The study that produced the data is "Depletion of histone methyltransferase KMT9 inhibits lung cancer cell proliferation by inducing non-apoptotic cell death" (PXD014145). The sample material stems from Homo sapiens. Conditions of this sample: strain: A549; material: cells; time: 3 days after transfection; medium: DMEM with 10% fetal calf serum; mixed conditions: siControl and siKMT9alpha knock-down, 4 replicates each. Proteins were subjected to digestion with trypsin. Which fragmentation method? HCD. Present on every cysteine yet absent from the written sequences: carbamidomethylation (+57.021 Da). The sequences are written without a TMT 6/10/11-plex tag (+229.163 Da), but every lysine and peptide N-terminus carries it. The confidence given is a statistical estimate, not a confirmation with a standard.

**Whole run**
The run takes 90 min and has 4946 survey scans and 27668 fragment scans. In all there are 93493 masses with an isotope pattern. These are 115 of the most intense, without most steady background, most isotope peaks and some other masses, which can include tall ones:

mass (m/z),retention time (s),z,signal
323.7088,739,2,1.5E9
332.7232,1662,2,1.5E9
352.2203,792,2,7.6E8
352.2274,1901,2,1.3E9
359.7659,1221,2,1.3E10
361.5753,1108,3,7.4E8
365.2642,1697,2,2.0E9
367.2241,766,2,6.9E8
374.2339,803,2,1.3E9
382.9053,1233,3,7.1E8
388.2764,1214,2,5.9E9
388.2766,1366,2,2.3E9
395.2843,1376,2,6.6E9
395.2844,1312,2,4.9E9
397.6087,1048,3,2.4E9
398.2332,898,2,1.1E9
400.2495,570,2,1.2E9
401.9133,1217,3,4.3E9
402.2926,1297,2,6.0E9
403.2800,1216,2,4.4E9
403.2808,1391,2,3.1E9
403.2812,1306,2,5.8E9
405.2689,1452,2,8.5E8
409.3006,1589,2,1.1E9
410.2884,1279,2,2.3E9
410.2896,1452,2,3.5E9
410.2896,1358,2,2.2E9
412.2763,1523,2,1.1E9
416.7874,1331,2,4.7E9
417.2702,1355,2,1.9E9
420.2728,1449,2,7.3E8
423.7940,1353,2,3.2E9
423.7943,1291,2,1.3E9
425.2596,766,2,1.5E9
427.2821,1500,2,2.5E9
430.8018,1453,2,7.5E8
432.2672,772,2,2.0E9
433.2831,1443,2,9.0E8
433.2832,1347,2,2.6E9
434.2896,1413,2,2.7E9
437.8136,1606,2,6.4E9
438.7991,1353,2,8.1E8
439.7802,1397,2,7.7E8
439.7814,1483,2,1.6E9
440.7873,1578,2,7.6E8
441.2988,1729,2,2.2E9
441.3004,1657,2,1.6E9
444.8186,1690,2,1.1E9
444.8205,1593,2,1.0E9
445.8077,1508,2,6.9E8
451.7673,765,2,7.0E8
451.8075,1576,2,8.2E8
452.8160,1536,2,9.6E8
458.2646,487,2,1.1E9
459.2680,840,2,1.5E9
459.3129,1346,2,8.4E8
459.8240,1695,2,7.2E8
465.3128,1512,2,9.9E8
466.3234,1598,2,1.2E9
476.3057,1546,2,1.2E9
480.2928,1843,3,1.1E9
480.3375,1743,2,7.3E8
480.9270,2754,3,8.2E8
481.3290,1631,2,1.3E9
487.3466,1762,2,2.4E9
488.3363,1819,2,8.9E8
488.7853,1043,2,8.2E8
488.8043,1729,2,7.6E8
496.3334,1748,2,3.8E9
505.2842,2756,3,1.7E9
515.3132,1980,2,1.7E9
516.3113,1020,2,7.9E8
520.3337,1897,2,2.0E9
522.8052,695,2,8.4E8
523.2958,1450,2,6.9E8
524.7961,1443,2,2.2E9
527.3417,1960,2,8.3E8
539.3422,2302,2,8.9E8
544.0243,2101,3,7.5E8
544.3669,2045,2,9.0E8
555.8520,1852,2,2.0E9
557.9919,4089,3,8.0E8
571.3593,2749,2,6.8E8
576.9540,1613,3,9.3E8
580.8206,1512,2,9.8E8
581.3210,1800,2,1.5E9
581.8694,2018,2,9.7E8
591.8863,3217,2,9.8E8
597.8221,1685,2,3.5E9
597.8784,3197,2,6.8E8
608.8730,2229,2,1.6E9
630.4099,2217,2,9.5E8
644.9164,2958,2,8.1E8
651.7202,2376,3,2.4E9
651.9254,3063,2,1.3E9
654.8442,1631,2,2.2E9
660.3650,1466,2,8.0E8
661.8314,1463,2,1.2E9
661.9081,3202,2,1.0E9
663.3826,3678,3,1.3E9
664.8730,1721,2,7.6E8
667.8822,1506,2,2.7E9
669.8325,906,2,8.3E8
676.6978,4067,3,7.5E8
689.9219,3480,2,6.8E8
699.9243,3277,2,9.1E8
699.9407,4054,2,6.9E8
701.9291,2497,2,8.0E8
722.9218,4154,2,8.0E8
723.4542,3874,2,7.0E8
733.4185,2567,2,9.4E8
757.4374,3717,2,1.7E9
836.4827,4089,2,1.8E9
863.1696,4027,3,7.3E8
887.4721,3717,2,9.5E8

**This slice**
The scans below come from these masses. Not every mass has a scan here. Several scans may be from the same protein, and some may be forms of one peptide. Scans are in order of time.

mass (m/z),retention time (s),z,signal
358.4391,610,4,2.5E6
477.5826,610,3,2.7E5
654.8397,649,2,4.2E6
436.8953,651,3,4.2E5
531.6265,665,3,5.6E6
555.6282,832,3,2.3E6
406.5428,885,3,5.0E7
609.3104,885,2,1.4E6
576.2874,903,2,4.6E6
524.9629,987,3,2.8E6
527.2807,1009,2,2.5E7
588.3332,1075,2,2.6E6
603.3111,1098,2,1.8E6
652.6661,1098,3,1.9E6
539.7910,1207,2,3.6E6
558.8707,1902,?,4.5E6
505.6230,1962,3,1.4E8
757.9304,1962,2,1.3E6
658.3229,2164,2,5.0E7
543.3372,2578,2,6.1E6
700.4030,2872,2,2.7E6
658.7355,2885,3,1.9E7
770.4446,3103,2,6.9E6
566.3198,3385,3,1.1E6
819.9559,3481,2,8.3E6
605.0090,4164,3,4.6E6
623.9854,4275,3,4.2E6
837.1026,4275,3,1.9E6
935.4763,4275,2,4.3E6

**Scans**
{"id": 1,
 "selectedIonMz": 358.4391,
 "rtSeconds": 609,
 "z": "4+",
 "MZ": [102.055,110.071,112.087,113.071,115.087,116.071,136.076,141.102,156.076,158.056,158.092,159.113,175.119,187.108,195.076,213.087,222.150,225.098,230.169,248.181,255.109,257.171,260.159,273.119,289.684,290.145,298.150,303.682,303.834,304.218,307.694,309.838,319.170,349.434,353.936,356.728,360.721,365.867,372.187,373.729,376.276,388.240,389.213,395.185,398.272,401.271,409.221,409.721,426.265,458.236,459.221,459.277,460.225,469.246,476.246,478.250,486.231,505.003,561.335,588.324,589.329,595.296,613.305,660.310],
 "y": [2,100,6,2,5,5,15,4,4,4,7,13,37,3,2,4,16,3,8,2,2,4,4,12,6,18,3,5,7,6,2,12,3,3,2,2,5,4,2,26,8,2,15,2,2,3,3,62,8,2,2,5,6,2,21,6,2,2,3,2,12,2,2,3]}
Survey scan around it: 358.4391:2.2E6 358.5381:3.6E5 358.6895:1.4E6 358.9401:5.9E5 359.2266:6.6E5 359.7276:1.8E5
Best hit: GRYPDHSVDR - 0.99
Protein: Scaffold attachment factor B1 (SAFB, Q15424)
Fragment assignments: 110.071 [imm H]; 409.721 [b5++]; 175.119 [y1+]; 476.246 [y4+]; 290.145 [y2+]; 222.150 [b2++]; 136.076 [imm Y]; 389.213 [y3+]; 159.113 [internal-SV-CO]; 273.119 [y2-NH3+]; 589.329 [b3-NH3+]; 230.169 [intact tag]; 426.265 [b2-NH3+]; 158.092 [y1-NH3+]; 112.087 [imm R-NH3]; 478.250 [b6++]; 303.682 [b3++]; 213.087 [internal-PD]; 187.108 [internal-SV]; 319.170 [b6+++]; 225.098 [internal-HS]; 298.150 [y5-H2O++]; 469.246 [b6-H2O++]; 458.236 [y4-H2O+]; 353.936 [p-H2O++++]; 595.296 [y5-H2O+]; 613.305 [y5+]; 459.221 [y4-NH3+]; 372.187 [y3-NH3+]

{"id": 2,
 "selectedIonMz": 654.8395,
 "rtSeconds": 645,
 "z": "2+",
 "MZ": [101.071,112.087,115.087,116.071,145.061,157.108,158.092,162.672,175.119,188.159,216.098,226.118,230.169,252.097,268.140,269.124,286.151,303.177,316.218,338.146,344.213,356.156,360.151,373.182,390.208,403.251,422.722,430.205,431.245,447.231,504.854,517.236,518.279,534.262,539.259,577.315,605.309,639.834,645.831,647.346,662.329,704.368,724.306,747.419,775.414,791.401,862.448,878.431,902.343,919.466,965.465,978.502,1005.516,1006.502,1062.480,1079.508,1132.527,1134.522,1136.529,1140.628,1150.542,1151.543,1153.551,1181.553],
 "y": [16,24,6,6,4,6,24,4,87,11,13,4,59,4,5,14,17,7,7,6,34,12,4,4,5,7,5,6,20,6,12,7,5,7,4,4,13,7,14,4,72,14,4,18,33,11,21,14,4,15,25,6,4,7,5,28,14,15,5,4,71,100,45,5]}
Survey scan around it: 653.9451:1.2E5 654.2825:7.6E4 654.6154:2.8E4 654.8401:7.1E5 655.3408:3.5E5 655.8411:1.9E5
Best hit: NSSSGISGSQR - 0.99
Protein: Serine protease HTRA2, mitochondrial (HTRA2, O43464)
Fragment assignments: 175.119 [y1+]; 662.329 [b5+]; 230.169 [intact tag]; 344.213 [b1+]; 775.414 [b6+]; 965.465 [y10+]; 158.092 [y1-NH3+]; 112.087 [imm R-NH3]; 862.448 [b7+]; 431.245 [b2+]; 747.419 [a6+]; 286.151 [y2-NH3+]; 101.071 [imm Q]; 919.466 [b8+]; 878.431 [y9+]; 645.831 [p-H2O++]; 704.368 [y7+]; 605.309 [b4+]; 216.098 [internal-SQ]; 791.401 [y8+]; 534.262 [y5+]; 1006.502 [b9+]; 517.236 [y5-NH3+]; 303.177 [y2+]; 403.251 [a2+]; 316.218 [a1+]; 157.108 [y1-H2O+]; 978.502 [a9+]; 447.231 [y4+]; 430.205 [y4-NH3+]; 518.279 [b3+]; 390.208 [y3+]; 145.061 [internal-SG]; 360.151 [internal-SGSQ]; 647.346 [y6+]; 577.315 [a4+]; 373.182 [y3-NH3+]

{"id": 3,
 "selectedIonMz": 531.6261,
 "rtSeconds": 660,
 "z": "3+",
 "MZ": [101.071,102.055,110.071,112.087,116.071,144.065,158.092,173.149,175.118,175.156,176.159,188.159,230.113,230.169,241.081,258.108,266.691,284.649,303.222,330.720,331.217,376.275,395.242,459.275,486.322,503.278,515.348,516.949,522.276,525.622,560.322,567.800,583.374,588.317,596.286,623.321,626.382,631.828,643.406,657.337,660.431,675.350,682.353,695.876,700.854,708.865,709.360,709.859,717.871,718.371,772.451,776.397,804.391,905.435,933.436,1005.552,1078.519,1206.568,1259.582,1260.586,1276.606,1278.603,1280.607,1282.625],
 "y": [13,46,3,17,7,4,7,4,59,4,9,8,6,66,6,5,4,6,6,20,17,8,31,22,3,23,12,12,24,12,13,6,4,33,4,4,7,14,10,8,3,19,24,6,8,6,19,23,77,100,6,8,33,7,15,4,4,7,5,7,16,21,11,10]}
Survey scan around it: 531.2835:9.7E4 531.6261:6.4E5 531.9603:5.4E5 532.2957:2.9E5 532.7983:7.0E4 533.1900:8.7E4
Best hit: TQESEEQKR - 0.99
Protein: Glutamate dehydrogenase 2, mitochondrial (GLUD2, P49448)
Fragment assignments: 230.169 [intact tag]; 175.118 [y1+]; 102.055 [imm E]; 588.317 [b3+]; 804.391 [b5+]; 395.242 [y4++]; 503.278 [y6++]; 459.275 [b2+]; 330.720 [y3++]; 675.350 [b4+]; 331.217 [b1+]; 112.087 [imm R-NH3]; 933.436 [b6+]; 631.828 [y8++]; 560.322 [a3+]; 101.071 [imm Q]; 515.348 [y2-NH3+]; 525.622 [p-H2O+++]; 643.406 [y3-NH3+]; 776.397 [a5+]; 657.337 [b4-H2O+]; 158.092 [y1-NH3+]; 905.435 [a6+]; 303.222 [a1+]; 567.800 [y7++]; 772.451 [y4-NH3+]; 623.321 [y8-NH3++]; 266.691 [y2++]; 1005.552 [y6+]; 660.431 [y3+]

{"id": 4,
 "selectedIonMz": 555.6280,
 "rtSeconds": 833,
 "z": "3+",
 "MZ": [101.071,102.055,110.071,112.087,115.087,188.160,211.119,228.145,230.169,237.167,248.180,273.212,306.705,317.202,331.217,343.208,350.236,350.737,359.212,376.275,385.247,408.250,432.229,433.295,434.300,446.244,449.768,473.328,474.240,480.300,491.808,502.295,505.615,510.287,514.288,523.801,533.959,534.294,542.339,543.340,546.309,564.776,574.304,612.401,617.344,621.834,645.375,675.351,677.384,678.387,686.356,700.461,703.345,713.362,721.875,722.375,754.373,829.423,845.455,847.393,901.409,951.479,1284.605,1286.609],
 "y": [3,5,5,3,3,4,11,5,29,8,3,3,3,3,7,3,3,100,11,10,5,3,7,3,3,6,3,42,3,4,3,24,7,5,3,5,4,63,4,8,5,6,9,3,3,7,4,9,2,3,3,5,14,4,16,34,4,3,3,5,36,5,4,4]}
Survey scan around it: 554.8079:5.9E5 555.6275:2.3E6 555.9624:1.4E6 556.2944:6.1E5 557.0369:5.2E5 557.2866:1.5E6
Best hit: ESQEM(ox)DARPK - 0.99
Protein: Adaptin ear-binding coat-associated protein 1 (NECAP1, Q8NC96)
Fragment assignments: 350.737 [y4++]; 534.294 [p-CH4SO+++]; 473.328 [y2+]; 901.409 [b6-CH4SO+]; 230.169 [intact tag]; 703.345 [b4+]; 359.212 [b1+]; 376.275 [y1+]; 574.304 [b3+]; 675.351 [a4+]; 237.167 [y2++]; 331.217 [a1+]; 446.244 [b2+]; 546.309 [a3+]; 700.461 [y4+]; 102.055 [imm E]; 112.087 [imm R-NH3]; 306.705 [y3-NH3++]; 101.071 [imm Q]; 612.401 [y3-NH3+]; 408.250 [y5++]

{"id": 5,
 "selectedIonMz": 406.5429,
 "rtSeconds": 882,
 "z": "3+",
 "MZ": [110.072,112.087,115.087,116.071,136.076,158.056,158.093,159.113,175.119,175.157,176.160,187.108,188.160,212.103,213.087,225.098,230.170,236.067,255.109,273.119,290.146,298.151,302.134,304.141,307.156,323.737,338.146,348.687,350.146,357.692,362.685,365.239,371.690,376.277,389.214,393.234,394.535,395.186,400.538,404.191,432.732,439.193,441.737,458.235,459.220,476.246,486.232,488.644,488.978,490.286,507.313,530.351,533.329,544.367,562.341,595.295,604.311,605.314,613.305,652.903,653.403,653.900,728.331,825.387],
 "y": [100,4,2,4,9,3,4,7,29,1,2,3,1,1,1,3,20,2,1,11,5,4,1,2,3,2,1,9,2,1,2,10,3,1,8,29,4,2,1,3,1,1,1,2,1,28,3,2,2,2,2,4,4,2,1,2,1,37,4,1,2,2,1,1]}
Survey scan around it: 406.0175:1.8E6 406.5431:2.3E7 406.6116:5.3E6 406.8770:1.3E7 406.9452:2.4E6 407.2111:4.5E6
Relative to scan 1, the neutral mass is about 213.12 Da lighter. Recurring here: scan 1's y1+, y2+, y3+, y4+ and y5+. Moved by the same mass, divided by the ion's charge: scan 1's b6++ to 371.690 (b4++ here).
Best hit: YPDHSVDR - 0.99
Protein: Scaffold attachment factor B1 (SAFB, Q15424)
Fragment assignments: 110.072 [imm H]; 605.314 [b3+]; 175.119 [y1+]; 393.234 [b1+]; 476.246 [y4+]; 230.170 [intact tag]; 273.119 [y2-NH3+]; 365.239 [a1+]; 136.076 [imm Y]; 389.214 [y3+]; 159.113 [internal-SV-CO]; 290.146 [y2+]; 112.087 [imm R-NH3]; 613.305 [y5+]; 158.093 [y1-NH3+]; 298.151 [y5-H2O++]; 371.690 [b4++]; 225.098 [internal-HS]; 187.108 [internal-SV]; 404.191 [y7-H2O++]; 307.156 [y5++]; 362.685 [b4-H2O++]; 458.235 [y4-H2O+]; 595.295 [y5-H2O+]; 350.146 [internal-PDH]; 490.286 [b2+]; 825.387 [y7+]; 400.538 [p-H2O+++]; 728.331 [y6+]; 213.087 [internal-PD]; 302.134 [internal-SVD]; 459.220 [y4-NH3+]; 439.193 [internal-DHSV]

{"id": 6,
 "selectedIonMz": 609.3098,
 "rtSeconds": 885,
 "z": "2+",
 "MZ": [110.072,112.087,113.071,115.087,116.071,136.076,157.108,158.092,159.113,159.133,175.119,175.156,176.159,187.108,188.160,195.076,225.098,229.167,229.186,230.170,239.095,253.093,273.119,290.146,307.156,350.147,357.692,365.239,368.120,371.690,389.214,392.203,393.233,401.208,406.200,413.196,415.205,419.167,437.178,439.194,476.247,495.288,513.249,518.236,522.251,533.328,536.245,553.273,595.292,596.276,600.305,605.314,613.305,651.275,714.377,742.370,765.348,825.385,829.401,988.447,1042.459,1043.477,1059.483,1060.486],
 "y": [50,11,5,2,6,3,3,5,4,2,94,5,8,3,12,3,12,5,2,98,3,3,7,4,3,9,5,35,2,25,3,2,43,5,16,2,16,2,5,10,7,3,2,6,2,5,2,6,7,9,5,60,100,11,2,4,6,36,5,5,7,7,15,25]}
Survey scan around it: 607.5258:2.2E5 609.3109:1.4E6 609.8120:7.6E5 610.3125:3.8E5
The same neutral mass as scan 5, in a different charge state and at about the same time. Recurring here: scan 5's b4++, y1+, y2+, y3+, y4+, y5+, y5++ and y7+.
Best hit: YPDHSVDR - 0.99
Protein: Scaffold attachment factor B1 (SAFB, Q15424)
Fragment assignments: 613.305 [y5+]; 230.170 [intact tag]; 175.119 [y1+]; 605.314 [b3+]; 110.072 [imm H]; 393.233 [b1+]; 825.385 [y7+]; 365.239 [a1+]; 371.690 [b4++]; 406.200 [b5-H2O++]; 415.205 [b5++]; 225.098 [internal-HS]; 112.087 [imm R-NH3]; 651.275 [internal-PDHSVD]; 439.194 [internal-DHSV]; 596.276 [y5-NH3+]; 350.147 [internal-PDH]; 273.119 [y2-NH3+]; 476.247 [y4+]; 595.292 [y5-H2O+]; 158.092 [y1-NH3+]; 600.305 [p-H2O++]; 829.401 [b5+]; 437.178 [internal-PDHS]; 290.146 [y2+]; 742.370 [b4+]; 159.113 [internal-SV-CO]; 253.093 [internal-DH]; 389.214 [y3+]; 307.156 [y5++]; 187.108 [internal-SV]; 136.076 [imm Y]; 157.108 [y1-H2O+]; 522.251 [b7++]; 513.249 [b7-H2O++]; 714.377 [a4+]; 536.245 [internal-PDHSV]; 413.196 [y7++]

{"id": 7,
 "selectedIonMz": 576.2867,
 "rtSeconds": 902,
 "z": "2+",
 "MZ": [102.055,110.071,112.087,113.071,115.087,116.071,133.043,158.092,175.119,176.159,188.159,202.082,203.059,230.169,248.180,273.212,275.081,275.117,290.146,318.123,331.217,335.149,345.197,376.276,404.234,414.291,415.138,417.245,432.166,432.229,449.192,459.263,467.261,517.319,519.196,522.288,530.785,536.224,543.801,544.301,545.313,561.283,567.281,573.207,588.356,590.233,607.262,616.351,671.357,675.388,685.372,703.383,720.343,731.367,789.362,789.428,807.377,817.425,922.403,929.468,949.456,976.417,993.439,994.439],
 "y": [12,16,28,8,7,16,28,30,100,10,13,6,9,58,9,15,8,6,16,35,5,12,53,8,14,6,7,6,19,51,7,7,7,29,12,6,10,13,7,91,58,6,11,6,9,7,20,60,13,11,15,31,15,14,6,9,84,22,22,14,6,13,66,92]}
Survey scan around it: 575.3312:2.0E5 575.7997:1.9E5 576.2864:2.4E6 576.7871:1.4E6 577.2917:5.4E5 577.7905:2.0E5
Best hit: DSIASNCR - 0.99
Protein: Mitochondrial protein C2orf69 (C2orf69, Q8N8R5)
Fragment assignments: 175.119 [y1+]; 807.377 [y7+]; 616.351 [b4+]; 545.313 [b3+]; 230.169 [intact tag]; 345.197 [b1+]; 432.229 [b2+]; 318.123 [y2-NH3+]; 703.383 [b5+]; 158.092 [y1-NH3+]; 517.319 [a3+]; 112.087 [imm R-NH3]; 133.043 [imm C(cam)]; 817.425 [b6+]; 607.262 [y5+]; 432.166 [y3-NH3+]; 720.343 [y6+]; 685.372 [b5-H2O+]; 404.234 [a2+]; 536.224 [y4+]; 335.149 [y2+]; 519.196 [y4-NH3+]; 567.281 [p-H2O++]; 675.388 [a5+]; 789.428 [a6+]; 588.356 [a4+]; 275.081 [internal-NC]; 590.233 [y5-NH3+]; 449.192 [y3+]; 202.082 [internal-SN]; 789.362 [y7-H2O+]

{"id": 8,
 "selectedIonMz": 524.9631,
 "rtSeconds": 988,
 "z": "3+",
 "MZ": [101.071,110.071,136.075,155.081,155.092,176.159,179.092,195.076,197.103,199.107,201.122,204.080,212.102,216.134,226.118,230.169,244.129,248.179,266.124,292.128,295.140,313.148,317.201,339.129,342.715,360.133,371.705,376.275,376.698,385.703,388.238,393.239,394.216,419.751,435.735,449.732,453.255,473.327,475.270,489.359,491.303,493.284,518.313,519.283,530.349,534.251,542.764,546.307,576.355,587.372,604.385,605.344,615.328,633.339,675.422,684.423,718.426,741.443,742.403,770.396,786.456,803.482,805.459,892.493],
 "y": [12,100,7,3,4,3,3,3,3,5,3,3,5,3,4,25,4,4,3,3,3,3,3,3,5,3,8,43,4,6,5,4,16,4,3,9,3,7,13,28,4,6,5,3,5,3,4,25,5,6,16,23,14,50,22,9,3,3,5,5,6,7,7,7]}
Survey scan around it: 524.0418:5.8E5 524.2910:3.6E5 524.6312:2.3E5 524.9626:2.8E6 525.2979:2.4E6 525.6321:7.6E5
Best hit: SASASHQADIK - 0.99
Protein: Delta(14)-sterol reductase LBR (LBR, Q14739)
Fragment assignments: 110.071 [imm H]; 633.339 [b5+]; 376.275 [y1+]; 489.359 [y2+]; 546.307 [b4+]; 230.169 [intact tag]; 605.344 [a5+]; 675.422 [y4+]; 604.385 [y3+]; 615.328 [b5-H2O+]; 475.270 [b3+]; 101.071 [imm Q]; 449.732 [b7++]; 803.482 [y5+]; 385.703 [b6++]; 786.456 [y5-NH3+]; 518.313 [a4+]; 770.396 [b6+]; 388.238 [b2+]; 742.403 [a6+]; 376.698 [b6-H2O++]; 542.764 [b9++]; 393.239 [y5-H2O++]; 266.124 [internal-HQ]; 519.283 [p-NH3+++]; 534.251 [b9-NH3++]; 317.201 [b1+]

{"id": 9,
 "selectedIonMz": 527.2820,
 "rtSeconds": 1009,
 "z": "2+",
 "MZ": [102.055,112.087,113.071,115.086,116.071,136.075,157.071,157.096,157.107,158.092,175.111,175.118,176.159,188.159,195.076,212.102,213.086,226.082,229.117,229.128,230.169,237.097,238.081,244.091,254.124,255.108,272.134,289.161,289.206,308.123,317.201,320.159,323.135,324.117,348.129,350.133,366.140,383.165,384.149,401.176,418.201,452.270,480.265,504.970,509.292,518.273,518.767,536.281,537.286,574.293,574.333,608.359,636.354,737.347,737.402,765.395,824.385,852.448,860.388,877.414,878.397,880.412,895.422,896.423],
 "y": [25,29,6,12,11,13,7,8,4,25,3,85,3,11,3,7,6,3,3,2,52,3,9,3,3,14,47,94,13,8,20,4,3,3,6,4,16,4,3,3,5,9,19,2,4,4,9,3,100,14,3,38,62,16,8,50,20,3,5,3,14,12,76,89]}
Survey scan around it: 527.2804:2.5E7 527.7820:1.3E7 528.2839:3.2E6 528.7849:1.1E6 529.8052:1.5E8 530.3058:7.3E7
Best hit: SYGVENR - 0.99
Protein: Retinoic acid-induced protein 3 (GPRC5A, Q8NFJ5)
Fragment assignments: 537.286 [b3+]; 289.161 [y2+]; 175.118 [y1+]; 636.354 [b4+]; 230.169 [intact tag]; 765.395 [b5+]; 272.134 [y2-NH3+]; 608.359 [a4+]; 112.087 [imm R-NH3]; 102.055 [imm E]; 158.092 [y1-NH3+]; 317.201 [b1+]; 480.265 [b2+]; 574.293 [y5+]; 289.206 [a1+]; 136.075 [imm Y]; 452.270 [a2+]; 518.767 [p-NH3++]; 737.402 [a5+]; 157.096 [internal-GV]; 418.201 [y3+]; 157.107 [y1-H2O+]; 518.273 [p-H2O++]; 509.292 [a3+]; 320.159 [internal-YGV]; 244.091 [internal-EN]; 401.176 [y3-NH3+]; 226.082 [internal-EN-H2O]; 229.117 [internal-VE]

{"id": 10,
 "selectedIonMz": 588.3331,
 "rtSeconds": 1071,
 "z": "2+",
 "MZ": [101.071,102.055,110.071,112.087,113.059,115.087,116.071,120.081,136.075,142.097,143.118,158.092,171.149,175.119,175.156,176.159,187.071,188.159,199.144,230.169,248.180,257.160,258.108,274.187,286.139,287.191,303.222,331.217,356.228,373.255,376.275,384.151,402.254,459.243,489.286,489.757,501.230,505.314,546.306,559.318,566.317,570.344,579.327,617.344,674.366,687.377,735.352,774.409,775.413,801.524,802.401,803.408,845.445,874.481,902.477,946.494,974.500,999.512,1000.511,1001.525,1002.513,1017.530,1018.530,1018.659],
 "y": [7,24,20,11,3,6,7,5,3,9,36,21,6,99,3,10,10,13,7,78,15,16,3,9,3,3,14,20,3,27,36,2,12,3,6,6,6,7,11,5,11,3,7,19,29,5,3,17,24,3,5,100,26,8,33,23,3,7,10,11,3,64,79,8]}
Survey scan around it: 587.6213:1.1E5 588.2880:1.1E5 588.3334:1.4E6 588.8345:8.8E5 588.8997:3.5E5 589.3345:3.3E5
Best hit: TASGAGEVVR - 0.99
Protein: DNA-binding protein inhibitor ID-1 (ID1, P41134)
Fragment assignments: 803.408 [b7+]; 175.119 [y1+]; 230.169 [intact tag]; 902.477 [b8+]; 674.366 [b6+]; 373.255 [y3+]; 845.445 [y9+]; 102.055 [imm E]; 775.413 [a7+]; 158.092 [y1-NH3+]; 331.217 [b1+]; 617.344 [b5+]; 774.409 [y8+]; 257.160 [y2-NH3+]; 303.222 [a1+]; 402.254 [b2+]; 546.306 [b4+]; 112.087 [imm R-NH3]; 187.071 [internal-GE]; 274.187 [y2+]; 874.481 [a8+]; 579.327 [p-H2O++]; 199.144 [internal-VV]; 489.286 [b3+]; 171.149 [internal-VV-CO]; 559.318 [y5+]; 687.377 [y7+]; 356.228 [y3-NH3+]; 286.139 [internal-GEV]; 258.108 [internal-AGE]

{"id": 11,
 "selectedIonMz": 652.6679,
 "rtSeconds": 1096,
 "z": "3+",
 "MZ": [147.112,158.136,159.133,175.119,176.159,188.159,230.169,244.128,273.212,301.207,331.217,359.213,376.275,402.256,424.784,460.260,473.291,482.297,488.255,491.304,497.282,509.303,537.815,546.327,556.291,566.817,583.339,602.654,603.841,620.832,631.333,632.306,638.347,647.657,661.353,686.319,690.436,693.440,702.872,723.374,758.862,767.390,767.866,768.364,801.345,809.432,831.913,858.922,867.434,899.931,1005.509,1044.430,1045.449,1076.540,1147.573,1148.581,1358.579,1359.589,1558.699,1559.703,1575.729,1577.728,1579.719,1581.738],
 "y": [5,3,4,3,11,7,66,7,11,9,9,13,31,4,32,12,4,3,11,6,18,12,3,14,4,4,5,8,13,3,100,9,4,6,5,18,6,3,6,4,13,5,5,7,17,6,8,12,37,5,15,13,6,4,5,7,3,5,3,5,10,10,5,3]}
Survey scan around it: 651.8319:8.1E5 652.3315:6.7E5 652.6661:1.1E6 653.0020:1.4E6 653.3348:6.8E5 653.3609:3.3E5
Best hit: EEM(ox)DDQDKDK - 0.99
Protein: Thyroid hormone receptor-associated protein 3 (THRAP3, Q9Y2W1)
Fragment assignments: 631.333 [p-CH4SO+++]; 230.169 [intact tag]; 424.784 [y3++]; 376.275 [y1+]; 686.319 [b4-CH4SO+]; 801.345 [b5-CH4SO+]; 546.327 [y5++]; 1044.430 [b7-CH4SO+]; 603.841 [y6++]; 359.213 [b1+]; 460.260 [a2+]; 488.255 [b2+]; 331.217 [a1+]; 491.304 [y2+]; 661.353 [y7++]; 473.291 [y2-H2O+]; 482.297 [y4++]; 537.815 [y5-NH3++]
Probable second peptide in the scan: APANPEPRPQ, 2+, precursor 653.36. Ions: 244.128 [y2+]; 497.282 [y4+]; 583.339 [b4+]; 723.374 [y6+]; 809.432 [b6+]; 1005.509 [y9+]

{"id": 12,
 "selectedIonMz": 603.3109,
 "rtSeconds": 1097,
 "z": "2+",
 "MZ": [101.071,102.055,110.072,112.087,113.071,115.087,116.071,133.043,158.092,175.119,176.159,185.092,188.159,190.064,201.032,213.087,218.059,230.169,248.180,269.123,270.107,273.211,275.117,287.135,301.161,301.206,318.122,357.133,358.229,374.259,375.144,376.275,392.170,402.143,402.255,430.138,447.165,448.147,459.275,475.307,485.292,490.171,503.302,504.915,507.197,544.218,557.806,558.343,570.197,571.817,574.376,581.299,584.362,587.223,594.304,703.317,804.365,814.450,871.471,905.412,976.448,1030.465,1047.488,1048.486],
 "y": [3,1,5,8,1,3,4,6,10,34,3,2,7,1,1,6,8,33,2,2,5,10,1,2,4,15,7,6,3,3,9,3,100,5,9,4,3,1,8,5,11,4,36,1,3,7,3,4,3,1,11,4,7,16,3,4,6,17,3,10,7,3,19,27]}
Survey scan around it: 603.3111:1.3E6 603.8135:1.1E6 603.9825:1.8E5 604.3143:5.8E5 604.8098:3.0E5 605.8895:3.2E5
Best hit: ATTVPDGCR - 0.99
Protein: Retinoic acid-induced protein 3 (GPRC5A, Q8NFJ5)
Fragment assignments: 392.170 [y3+]; 503.302 [b3+]; 175.119 [y1+]; 230.169 [intact tag]; 814.450 [b6+]; 587.223 [y5-NH3+]; 301.206 [b1+]; 485.292 [b3-H2O+]; 905.412 [y8+]; 158.092 [y1-NH3+]; 273.211 [a1+]; 402.255 [b2+]; 375.144 [y3-NH3+]; 112.087 [imm R-NH3]; 218.059 [internal-GC]; 584.362 [b4-H2O+]; 318.122 [y2-NH3+]; 133.043 [imm C(cam)]; 804.365 [y7+]; 213.087 [internal-PD]; 270.107 [internal-PDG]; 475.307 [a3+]; 430.138 [internal-PDGC]; 490.171 [y4-NH3+]; 703.317 [y6+]; 594.304 [p-H2O++]; 374.259 [a2+]; 871.471 [b7+]; 507.197 [y4+]; 185.092 [internal-PD-CO]; 190.064 [internal-GC-CO]

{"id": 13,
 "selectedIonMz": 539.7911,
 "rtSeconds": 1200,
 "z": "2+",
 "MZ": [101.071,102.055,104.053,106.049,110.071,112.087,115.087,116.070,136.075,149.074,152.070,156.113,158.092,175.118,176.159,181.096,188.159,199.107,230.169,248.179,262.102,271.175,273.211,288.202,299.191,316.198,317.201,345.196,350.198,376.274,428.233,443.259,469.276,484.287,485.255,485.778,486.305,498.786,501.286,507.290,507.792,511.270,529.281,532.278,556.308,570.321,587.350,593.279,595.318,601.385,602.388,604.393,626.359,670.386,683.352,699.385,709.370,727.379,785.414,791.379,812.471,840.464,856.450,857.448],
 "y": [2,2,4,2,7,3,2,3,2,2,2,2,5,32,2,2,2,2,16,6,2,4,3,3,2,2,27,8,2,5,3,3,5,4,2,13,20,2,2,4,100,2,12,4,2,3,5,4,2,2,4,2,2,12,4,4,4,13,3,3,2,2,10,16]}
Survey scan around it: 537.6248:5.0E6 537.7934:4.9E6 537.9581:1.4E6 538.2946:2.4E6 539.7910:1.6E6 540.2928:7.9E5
Best hit: DM(ox)TPTIR - 0.99
Protein: Receptor-binding cancer antigen expressed on SiSo cells (EBAG9, O00559)
Fragment assignments: 507.792 [p-CH4SO++]; 175.118 [y1+]; 317.201 [a1+]; 486.305 [y4+]; 230.169 [intact tag]; 727.379 [b5-CH4SO+]; 529.281 [b3-CH4SO+]; 670.386 [y6-CH4SO+]; 345.196 [b1+]; 158.092 [y1-NH3+]; 469.276 [y4-NH3+]; 587.350 [y5+]; 593.279 [b3+]; 104.053 [imm M]; 271.175 [y2-NH3+]; 570.321 [y5-NH3+]; 112.087 [imm R-NH3]; 288.202 [y2+]; 791.379 [b5+]; 428.233 [b2-CH4SO+]; 840.464 [b6-CH4SO+]

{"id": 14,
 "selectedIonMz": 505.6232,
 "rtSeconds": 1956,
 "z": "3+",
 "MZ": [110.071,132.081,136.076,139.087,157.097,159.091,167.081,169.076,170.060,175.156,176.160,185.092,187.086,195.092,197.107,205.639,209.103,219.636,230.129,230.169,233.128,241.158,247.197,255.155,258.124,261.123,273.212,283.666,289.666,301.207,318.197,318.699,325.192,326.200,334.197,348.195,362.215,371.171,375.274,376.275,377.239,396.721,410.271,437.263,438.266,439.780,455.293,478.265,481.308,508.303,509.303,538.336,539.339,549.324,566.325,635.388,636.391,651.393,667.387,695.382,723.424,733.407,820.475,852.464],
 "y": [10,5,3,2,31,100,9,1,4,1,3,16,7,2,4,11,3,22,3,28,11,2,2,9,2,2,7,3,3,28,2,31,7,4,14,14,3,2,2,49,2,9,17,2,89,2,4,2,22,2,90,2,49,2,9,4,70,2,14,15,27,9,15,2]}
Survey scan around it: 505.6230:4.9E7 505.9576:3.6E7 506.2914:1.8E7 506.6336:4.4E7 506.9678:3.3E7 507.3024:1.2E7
Best hit: AHAWPSPYK - 0.99
Protein: Retinoic acid-induced protein 3 (GPRC5A, Q8NFJ5)
Fragment assignments: 159.091 [imm W]; 509.303 [b3+]; 438.266 [b2+]; 636.391 [y3+]; 376.275 [y1+]; 539.339 [y2+]; 318.699 [y3++]; 157.097 [internal-PS-CO]; 301.207 [b1+]; 230.169 [intact tag]; 723.424 [y4+]; 219.636 [b2++]; 481.308 [a3+]; 410.271 [a2+]; 185.092 [internal-PS]; 820.475 [y5+]; 695.382 [b4+]; 348.195 [b4++]; 667.387 [a4+]; 233.128 [internal-PY-CO]; 110.071 [imm H]; 396.721 [b5++]; 167.081 [internal-PS-H2O]; 255.155 [b3++]; 273.212 [a1+]; 136.076 [imm Y]; 230.129 [internal-AW-CO]; 209.103 [internal-HA]; 362.215 [y4++]; 371.171 [internal-WPS]; 258.124 [internal-AW]; 261.123 [internal-PY]

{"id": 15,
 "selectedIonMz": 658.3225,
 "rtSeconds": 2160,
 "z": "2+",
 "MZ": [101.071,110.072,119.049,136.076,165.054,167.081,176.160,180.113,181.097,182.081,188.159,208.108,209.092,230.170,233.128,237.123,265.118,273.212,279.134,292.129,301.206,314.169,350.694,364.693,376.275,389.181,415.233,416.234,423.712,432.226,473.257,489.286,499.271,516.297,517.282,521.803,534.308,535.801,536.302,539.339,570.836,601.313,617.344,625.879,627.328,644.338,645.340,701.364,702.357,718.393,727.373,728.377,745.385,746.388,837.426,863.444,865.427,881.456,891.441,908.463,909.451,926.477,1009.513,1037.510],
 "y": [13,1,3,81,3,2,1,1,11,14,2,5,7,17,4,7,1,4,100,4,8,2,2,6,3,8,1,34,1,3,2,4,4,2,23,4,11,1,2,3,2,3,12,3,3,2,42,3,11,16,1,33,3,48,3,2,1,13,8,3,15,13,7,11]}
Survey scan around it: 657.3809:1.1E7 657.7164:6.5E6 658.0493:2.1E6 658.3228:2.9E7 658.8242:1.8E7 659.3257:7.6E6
Best hit: ADTQTYQPY - 0.99
Protein: Enhancer of rudimentary homolog (ERH, P84090)
Fragment assignments: 279.134 [y2+]; 136.076 [imm Y]; 746.388 [b5+]; 645.340 [b4+]; 416.234 [b2+]; 728.377 [b5-H2O+]; 517.282 [b3+]; 230.170 [intact tag]; 718.393 [a5+]; 909.451 [b6+]; 182.081 [y1+]; 101.071 [imm Q]; 881.456 [a6+]; 617.344 [a4+]; 1037.510 [b7+]; 389.181 [y3-H2O+]; 301.206 [b1+]; 891.441 [b6-H2O+]; 237.123 [internal-TY-CO]; 1009.513 [a7+]; 489.286 [a3+]; 499.271 [b3-H2O+]; 273.212 [a1+]; 292.129 [internal-YQ]; 627.328 [b4-H2O+]; 265.118 [internal-TY]

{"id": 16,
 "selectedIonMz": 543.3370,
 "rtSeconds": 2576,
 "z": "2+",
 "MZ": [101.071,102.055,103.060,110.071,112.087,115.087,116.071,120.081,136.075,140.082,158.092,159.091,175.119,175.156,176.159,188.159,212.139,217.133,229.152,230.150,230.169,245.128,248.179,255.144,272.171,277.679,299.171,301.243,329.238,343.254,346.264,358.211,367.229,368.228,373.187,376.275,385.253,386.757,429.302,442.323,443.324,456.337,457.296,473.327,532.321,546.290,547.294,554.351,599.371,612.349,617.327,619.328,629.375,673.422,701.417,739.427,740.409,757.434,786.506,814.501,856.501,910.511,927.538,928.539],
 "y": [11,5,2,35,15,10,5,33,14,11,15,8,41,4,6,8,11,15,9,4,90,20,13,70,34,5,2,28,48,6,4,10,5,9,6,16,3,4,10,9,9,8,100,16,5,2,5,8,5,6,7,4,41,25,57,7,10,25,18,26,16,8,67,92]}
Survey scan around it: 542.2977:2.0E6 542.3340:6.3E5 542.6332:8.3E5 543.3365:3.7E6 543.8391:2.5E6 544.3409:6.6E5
Best hit: VQPFLPR - 0.99
Protein: ATP-dependent RNA helicase DDX51 (DDX51, Q8N8A6)
Fragment assignments: 457.296 [b2+]; 230.169 [intact tag]; 255.144 [y2-NH3+]; 701.417 [b4+]; 329.238 [b1+]; 629.375 [y5+]; 175.119 [y1+]; 272.171 [y2+]; 120.081 [imm F]; 301.243 [a1+]; 814.501 [b5+]; 673.422 [a4+]; 757.434 [y6+]; 245.128 [internal-PF]; 786.506 [a5+]; 112.087 [imm R-NH3]; 158.092 [y1-NH3+]; 217.133 [internal-PF-CO]; 101.071 [imm Q]; 358.211 [internal-PFL]; 740.409 [y6-NH3+]; 429.302 [a2+]; 368.228 [y3-NH3+]; 554.351 [b3+]; 612.349 [y5-NH3+]; 373.187 [internal-QPF]; 532.321 [y4+]; 385.253 [y3+]

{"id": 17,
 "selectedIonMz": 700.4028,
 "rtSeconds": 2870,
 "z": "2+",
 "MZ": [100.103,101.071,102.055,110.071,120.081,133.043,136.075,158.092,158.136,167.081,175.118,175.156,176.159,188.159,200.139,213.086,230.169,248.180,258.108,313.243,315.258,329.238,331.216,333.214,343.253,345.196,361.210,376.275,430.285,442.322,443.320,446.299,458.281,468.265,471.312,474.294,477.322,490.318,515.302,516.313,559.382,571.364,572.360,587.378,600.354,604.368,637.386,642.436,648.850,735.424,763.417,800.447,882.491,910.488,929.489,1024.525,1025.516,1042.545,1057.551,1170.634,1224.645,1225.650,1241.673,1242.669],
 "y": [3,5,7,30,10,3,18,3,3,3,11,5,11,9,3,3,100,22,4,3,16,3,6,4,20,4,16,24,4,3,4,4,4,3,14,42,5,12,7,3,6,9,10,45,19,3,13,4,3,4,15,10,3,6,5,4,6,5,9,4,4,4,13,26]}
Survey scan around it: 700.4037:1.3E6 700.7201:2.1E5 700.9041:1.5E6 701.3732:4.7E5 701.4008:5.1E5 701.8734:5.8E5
Best hit: LQEYFNK - 0.99
Protein: Unconventional myosin-X (MYO10, Q9HD67)
Fragment assignments: 230.169 [intact tag]; 376.275 [y1+]; 343.253 [b1+]; 600.354 [b3+]; 136.075 [imm Y]; 315.258 [a1+]; 763.417 [b4+]; 471.312 [b2+]; 637.386 [y3+]; 490.318 [y2+]; 800.447 [y4+]; 120.081 [imm F]; 572.360 [a3+]; 1057.551 [y6+]; 102.055 [imm E]; 910.488 [b5+]; 929.489 [y5+]; 101.071 [imm Q]; 735.424 [a4+]; 443.320 [a2+]; 1024.525 [b6+]; 882.491 [a5+]

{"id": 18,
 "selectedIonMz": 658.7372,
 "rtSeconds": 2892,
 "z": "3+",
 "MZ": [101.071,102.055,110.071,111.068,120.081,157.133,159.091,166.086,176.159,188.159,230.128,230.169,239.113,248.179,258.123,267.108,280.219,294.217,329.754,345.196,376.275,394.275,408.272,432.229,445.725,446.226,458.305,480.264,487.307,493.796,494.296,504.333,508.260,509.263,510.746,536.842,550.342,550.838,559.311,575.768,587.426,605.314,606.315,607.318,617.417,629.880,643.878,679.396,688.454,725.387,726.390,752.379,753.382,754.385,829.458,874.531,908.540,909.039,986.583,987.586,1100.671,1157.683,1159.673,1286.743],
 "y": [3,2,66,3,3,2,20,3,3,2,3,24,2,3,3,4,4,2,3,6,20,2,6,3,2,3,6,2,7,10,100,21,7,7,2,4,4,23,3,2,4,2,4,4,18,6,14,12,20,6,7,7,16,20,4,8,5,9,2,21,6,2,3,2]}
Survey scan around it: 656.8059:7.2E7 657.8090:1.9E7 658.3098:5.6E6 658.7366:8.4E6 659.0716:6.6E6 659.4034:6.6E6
Best hit: KVEGDIWALQK - 0.99
Protein: Large ribosomal subunit protein mL49 (MRPL49, Q13405)
Fragment assignments: 494.296 [b5++]; 230.169 [intact tag]; 550.838 [b6++]; 987.586 [b5+]; 504.333 [y2+]; 688.454 [y4+]; 159.091 [imm W]; 376.275 [y1+]; 617.417 [y3+]; 643.878 [b7++]; 679.396 [b8++]; 874.531 [y5+]; 487.307 [y2-NH3+]; 1100.671 [b6+]; 408.272 [b3++]; 587.426 [b1+]; 1159.673 [y8+]; 258.123 [internal-WA]; 230.128 [internal-WA-CO]; 101.071 [imm Q]; 1286.743 [b7+]; 102.055 [imm E]; 294.217 [b1++]

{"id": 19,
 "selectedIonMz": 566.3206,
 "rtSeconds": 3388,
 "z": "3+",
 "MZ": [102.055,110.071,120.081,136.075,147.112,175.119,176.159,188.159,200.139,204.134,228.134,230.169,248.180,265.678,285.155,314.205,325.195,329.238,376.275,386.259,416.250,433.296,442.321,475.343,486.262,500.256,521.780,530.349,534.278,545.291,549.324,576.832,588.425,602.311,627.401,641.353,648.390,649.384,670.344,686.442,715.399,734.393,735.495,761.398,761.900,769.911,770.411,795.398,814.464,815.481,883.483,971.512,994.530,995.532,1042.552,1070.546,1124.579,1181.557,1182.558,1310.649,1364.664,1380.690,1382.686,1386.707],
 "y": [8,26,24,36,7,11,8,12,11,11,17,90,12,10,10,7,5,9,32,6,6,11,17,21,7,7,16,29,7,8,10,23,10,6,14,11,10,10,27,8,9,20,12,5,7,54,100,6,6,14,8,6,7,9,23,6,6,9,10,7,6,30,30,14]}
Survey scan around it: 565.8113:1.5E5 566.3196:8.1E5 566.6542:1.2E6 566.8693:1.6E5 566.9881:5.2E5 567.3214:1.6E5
Best hit: no peptide assigned

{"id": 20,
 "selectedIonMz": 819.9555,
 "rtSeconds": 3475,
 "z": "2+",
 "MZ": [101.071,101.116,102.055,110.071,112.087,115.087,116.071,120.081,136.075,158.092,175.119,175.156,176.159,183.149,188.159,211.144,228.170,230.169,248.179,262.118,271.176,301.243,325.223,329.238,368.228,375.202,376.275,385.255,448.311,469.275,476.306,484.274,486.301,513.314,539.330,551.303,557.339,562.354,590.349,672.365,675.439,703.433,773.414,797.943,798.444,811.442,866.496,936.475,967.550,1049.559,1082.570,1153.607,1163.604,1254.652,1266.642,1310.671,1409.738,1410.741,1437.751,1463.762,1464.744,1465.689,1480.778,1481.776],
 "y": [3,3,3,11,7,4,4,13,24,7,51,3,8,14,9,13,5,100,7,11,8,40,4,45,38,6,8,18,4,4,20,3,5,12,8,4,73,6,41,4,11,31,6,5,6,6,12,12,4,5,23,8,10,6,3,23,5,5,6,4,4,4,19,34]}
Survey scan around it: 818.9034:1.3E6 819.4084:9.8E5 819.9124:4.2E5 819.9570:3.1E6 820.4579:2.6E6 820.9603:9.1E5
Best hit: VFNIYTDATPLR - 0.99
Protein: ATP-dependent RNA helicase DDX51 (DDX51, Q8N8A6)
Fragment assignments: 230.169 [intact tag]; 557.339 [y5+]; 175.119 [y1+]; 329.238 [b1+]; 590.349 [b3+]; 301.243 [a1+]; 368.228 [y3-NH3+]; 703.433 [b4+]; 136.075 [imm Y]; 1082.570 [b7+]; 1310.671 [y11+]; 476.306 [b2+]; 385.255 [y3+]; 183.149 [internal-PL-CO]; 120.081 [imm F]; 211.144 [internal-PL]; 936.475 [y8+]; 866.496 [b5+]; 675.439 [a4+]; 262.118 [internal-FN]; 1163.604 [y10+]; 271.176 [y2-NH3+]; 539.330 [y5-H2O+]; 1153.607 [b8+]; 158.092 [y1-NH3+]; 112.087 [imm R-NH3]; 773.414 [y7+]; 562.354 [a3+]; 375.202 [internal-FNI]; 1254.652 [b9+]; 811.442 [p-NH3++]; 1049.559 [y9+]; 486.301 [y4+]; 448.311 [a2+]; 672.365 [y6+]; 469.275 [y4-NH3+]; 967.550 [b6+]

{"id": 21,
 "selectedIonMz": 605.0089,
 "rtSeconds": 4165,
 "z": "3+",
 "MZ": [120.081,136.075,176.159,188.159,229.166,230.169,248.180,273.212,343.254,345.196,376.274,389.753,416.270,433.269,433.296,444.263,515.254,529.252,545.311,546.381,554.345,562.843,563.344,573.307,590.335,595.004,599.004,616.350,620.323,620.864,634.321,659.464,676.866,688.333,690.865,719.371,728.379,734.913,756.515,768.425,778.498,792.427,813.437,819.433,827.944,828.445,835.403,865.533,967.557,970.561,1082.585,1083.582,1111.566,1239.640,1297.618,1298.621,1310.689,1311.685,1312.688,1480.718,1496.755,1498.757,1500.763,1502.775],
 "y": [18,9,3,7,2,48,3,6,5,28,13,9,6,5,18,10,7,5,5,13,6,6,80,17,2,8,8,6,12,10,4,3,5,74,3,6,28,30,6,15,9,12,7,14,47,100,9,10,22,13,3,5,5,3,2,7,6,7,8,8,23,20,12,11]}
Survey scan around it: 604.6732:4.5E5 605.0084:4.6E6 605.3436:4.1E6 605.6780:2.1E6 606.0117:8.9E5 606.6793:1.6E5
Best hit: unidentified

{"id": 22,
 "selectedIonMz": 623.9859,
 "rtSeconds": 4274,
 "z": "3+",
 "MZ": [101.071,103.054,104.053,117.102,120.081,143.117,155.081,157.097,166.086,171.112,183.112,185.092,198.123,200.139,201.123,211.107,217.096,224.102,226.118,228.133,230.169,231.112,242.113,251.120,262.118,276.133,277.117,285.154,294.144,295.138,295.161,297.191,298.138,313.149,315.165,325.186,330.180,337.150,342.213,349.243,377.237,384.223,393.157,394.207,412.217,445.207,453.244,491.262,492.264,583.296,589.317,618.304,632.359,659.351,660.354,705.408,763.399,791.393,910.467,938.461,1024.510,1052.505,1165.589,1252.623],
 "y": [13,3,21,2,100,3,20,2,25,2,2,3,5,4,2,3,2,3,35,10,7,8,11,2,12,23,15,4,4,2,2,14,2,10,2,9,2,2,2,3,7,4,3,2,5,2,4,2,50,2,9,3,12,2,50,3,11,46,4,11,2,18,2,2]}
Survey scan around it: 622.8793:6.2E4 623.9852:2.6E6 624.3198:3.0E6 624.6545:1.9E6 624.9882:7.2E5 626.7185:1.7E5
Best hit: FDPAMFNISPGAVQF - 0.99
Protein: NudC domain-containing protein 3 (NUDCD3, Q8IVD9)
Fragment assignments: 120.081 [imm F]; 660.354 [b4+]; 492.264 [b2+]; 791.393 [b5+]; 226.118 [internal-PGA]; 166.086 [y1+]; 276.133 [y2-H2O+]; 104.053 [imm M]; 155.081 [internal-PG]; 1052.505 [b7+]; 277.117 [y2-NH3+]; 101.071 [imm Q]; 632.359 [a4+]; 262.118 [internal-FN]; 938.461 [b6+]; 242.113 [internal-SPG]; 763.399 [a5+]; 228.133 [internal-NI]; 313.149 [internal-SPGA]; 589.317 [b3+]; 325.186 [internal-PGAV]; 377.237 [b1+]; 230.169 [intact tag]; 412.217 [internal-NISP]; 294.144 [y2+]; 200.139 [internal-NI-CO]; 910.467 [a6+]; 453.244 [internal-PGAVQ]; 618.304 [p-NH3+++]; 185.092 [internal-SP]; 143.117 [internal-AV-CO]; 224.102 [internal-SPG-H2O]; 349.243 [a1+]; 393.157 [internal-MFN]; 1024.510 [a7+]; 1165.589 [b8+]; 315.165 [internal-NIS]; 157.097 [internal-SP-CO]; 201.123 [internal-IS]; 1252.623 [b9+]; 171.112 [internal-AV]; 183.112 [internal-IS-H2O]

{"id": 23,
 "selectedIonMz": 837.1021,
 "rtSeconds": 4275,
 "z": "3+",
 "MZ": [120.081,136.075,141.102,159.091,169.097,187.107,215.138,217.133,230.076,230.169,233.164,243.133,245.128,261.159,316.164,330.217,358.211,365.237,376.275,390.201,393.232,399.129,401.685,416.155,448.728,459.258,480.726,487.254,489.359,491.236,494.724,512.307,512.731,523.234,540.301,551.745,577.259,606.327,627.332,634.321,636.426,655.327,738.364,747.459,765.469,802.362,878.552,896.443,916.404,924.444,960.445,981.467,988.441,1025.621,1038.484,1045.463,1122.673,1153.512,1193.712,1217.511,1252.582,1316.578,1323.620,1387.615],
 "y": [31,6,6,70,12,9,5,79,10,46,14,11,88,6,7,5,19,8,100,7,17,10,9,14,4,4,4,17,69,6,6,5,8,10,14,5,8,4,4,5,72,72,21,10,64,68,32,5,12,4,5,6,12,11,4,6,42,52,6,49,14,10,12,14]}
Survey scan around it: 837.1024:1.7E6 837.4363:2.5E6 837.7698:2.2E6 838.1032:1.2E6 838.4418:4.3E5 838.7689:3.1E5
Best hit: YFDM(ox)WGGDVAPFIEFLK - 0.99
Protein: Protein FAM3C (FAM3C, Q92520)
Fragment assignments: 376.275 [y1+]; 245.128 [internal-PF]; 217.133 [internal-PF-CO]; 655.327 [b3+]; 636.426 [y3+]; 159.091 [imm W]; 489.359 [y2+]; 802.362 [b4+]; 765.469 [y4+]; 1153.512 [b8-CH4SO+]; 1217.511 [b8+]; 230.169 [intact tag]; 1122.673 [y7+]; 878.552 [y5+]; 120.081 [imm F]; 738.364 [b4-CH4SO+]; 358.211 [internal-PFI]; 393.232 [b1+]; 487.254 [internal-PFIE]; 233.164 [internal-FI-CO]; 1387.615 [b10+]; 416.155 [internal-WGGD]; 1252.582 [b9-CH4SO+]; 540.301 [b2+]; 1323.620 [b10-CH4SO+]; 169.097 [internal-AP]; 988.441 [b5+]; 1025.621 [y6+]; 243.133 [internal-IE]; 230.076 [internal-GGD]; 1316.578 [b9+]; 747.459 [y4-H2O+]; 365.237 [a1+]; 316.164 [internal-APF]; 390.201 [internal-FIE]; 1193.712 [y8+]; 1045.463 [b6+]; 261.159 [internal-FI]; 981.467 [b6-CH4SO+]; 141.102 [internal-AP-CO]; 136.075 [imm Y]; 512.307 [a2+]; 634.321 [internal-PFIEF]; 215.138 [internal-IE-CO]; 960.445 [a5+]; 924.444 [b5-CH4SO+]; 627.332 [a3+]; 1038.484 [b7-CH4SO+]

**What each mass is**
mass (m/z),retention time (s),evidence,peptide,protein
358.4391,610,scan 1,GRYPDHSVDR,SAFB
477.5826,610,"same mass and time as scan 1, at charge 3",GRYPDHSVDR,SAFB
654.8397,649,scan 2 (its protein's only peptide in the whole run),NSSSGISGSQR,HTRA2 (rests on one peptide)
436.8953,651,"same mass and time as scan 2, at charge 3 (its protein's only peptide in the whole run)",NSSSGISGSQR,HTRA2 (rests on one peptide)
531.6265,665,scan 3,TQESEEQKR,GLUD2
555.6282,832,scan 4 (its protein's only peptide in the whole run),ESQEM(ox)DARPK,NECAP1 (rests on one peptide)
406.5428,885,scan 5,YPDHSVDR,SAFB
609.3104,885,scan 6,YPDHSVDR,SAFB
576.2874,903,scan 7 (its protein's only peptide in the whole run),DSIASNCR,C2orf69 (rests on one peptide)
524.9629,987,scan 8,SASASHQADIK,LBR
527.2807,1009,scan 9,SYGVENR,GPRC5A
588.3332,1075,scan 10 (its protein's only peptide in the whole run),TASGAGEVVR,ID1 (rests on one peptide)
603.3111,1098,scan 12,ATTVPDGCR,GPRC5A
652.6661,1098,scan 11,EEM(ox)DDQDKDK,THRAP3
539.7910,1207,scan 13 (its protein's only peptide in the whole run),DM(ox)TPTIR,EBAG9 (rests on one peptide)
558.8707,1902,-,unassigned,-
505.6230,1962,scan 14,AHAWPSPYK,GPRC5A
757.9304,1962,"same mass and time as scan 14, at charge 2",AHAWPSPYK,GPRC5A
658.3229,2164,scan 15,ADTQTYQPY,ERH
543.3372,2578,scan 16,VQPFLPR,DDX51
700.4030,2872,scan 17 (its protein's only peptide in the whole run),LQEYFNK,MYO10 (rests on one peptide)
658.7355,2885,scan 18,KVEGDIWALQK,MRPL49
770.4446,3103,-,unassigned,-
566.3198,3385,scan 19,unassigned,-
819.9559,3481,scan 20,VFNIYTDATPLR,DDX51
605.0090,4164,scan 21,unassigned,-
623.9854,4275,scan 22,FDPAMFNISPGAVQF,NUDCD3
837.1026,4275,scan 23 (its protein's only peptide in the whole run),YFDM(ox)WGGDVAPFIEFLK,FAM3C (rests on one peptide)
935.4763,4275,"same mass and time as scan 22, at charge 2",FDPAMFNISPGAVQF,NUDCD3

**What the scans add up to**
- Scans 1, 5 and 6: 2 peptides of Scaffold attachment factor B1 (SAFB, Q15424). These scans cover residues 755-764 of its 915 residues.
- Scans 9, 12 and 14: 3 peptides of Retinoic acid-induced protein 3 (GPRC5A, Q8NFJ5). These scans cover residues 2-10, 292-298 and 340-348 of its 357 residues.
- Scans 16 and 20: 2 peptides of ATP-dependent RNA helicase DDX51 (DDX51, Q8N8A6). These scans cover residues 174-180 and 300-311 of its 666 residues.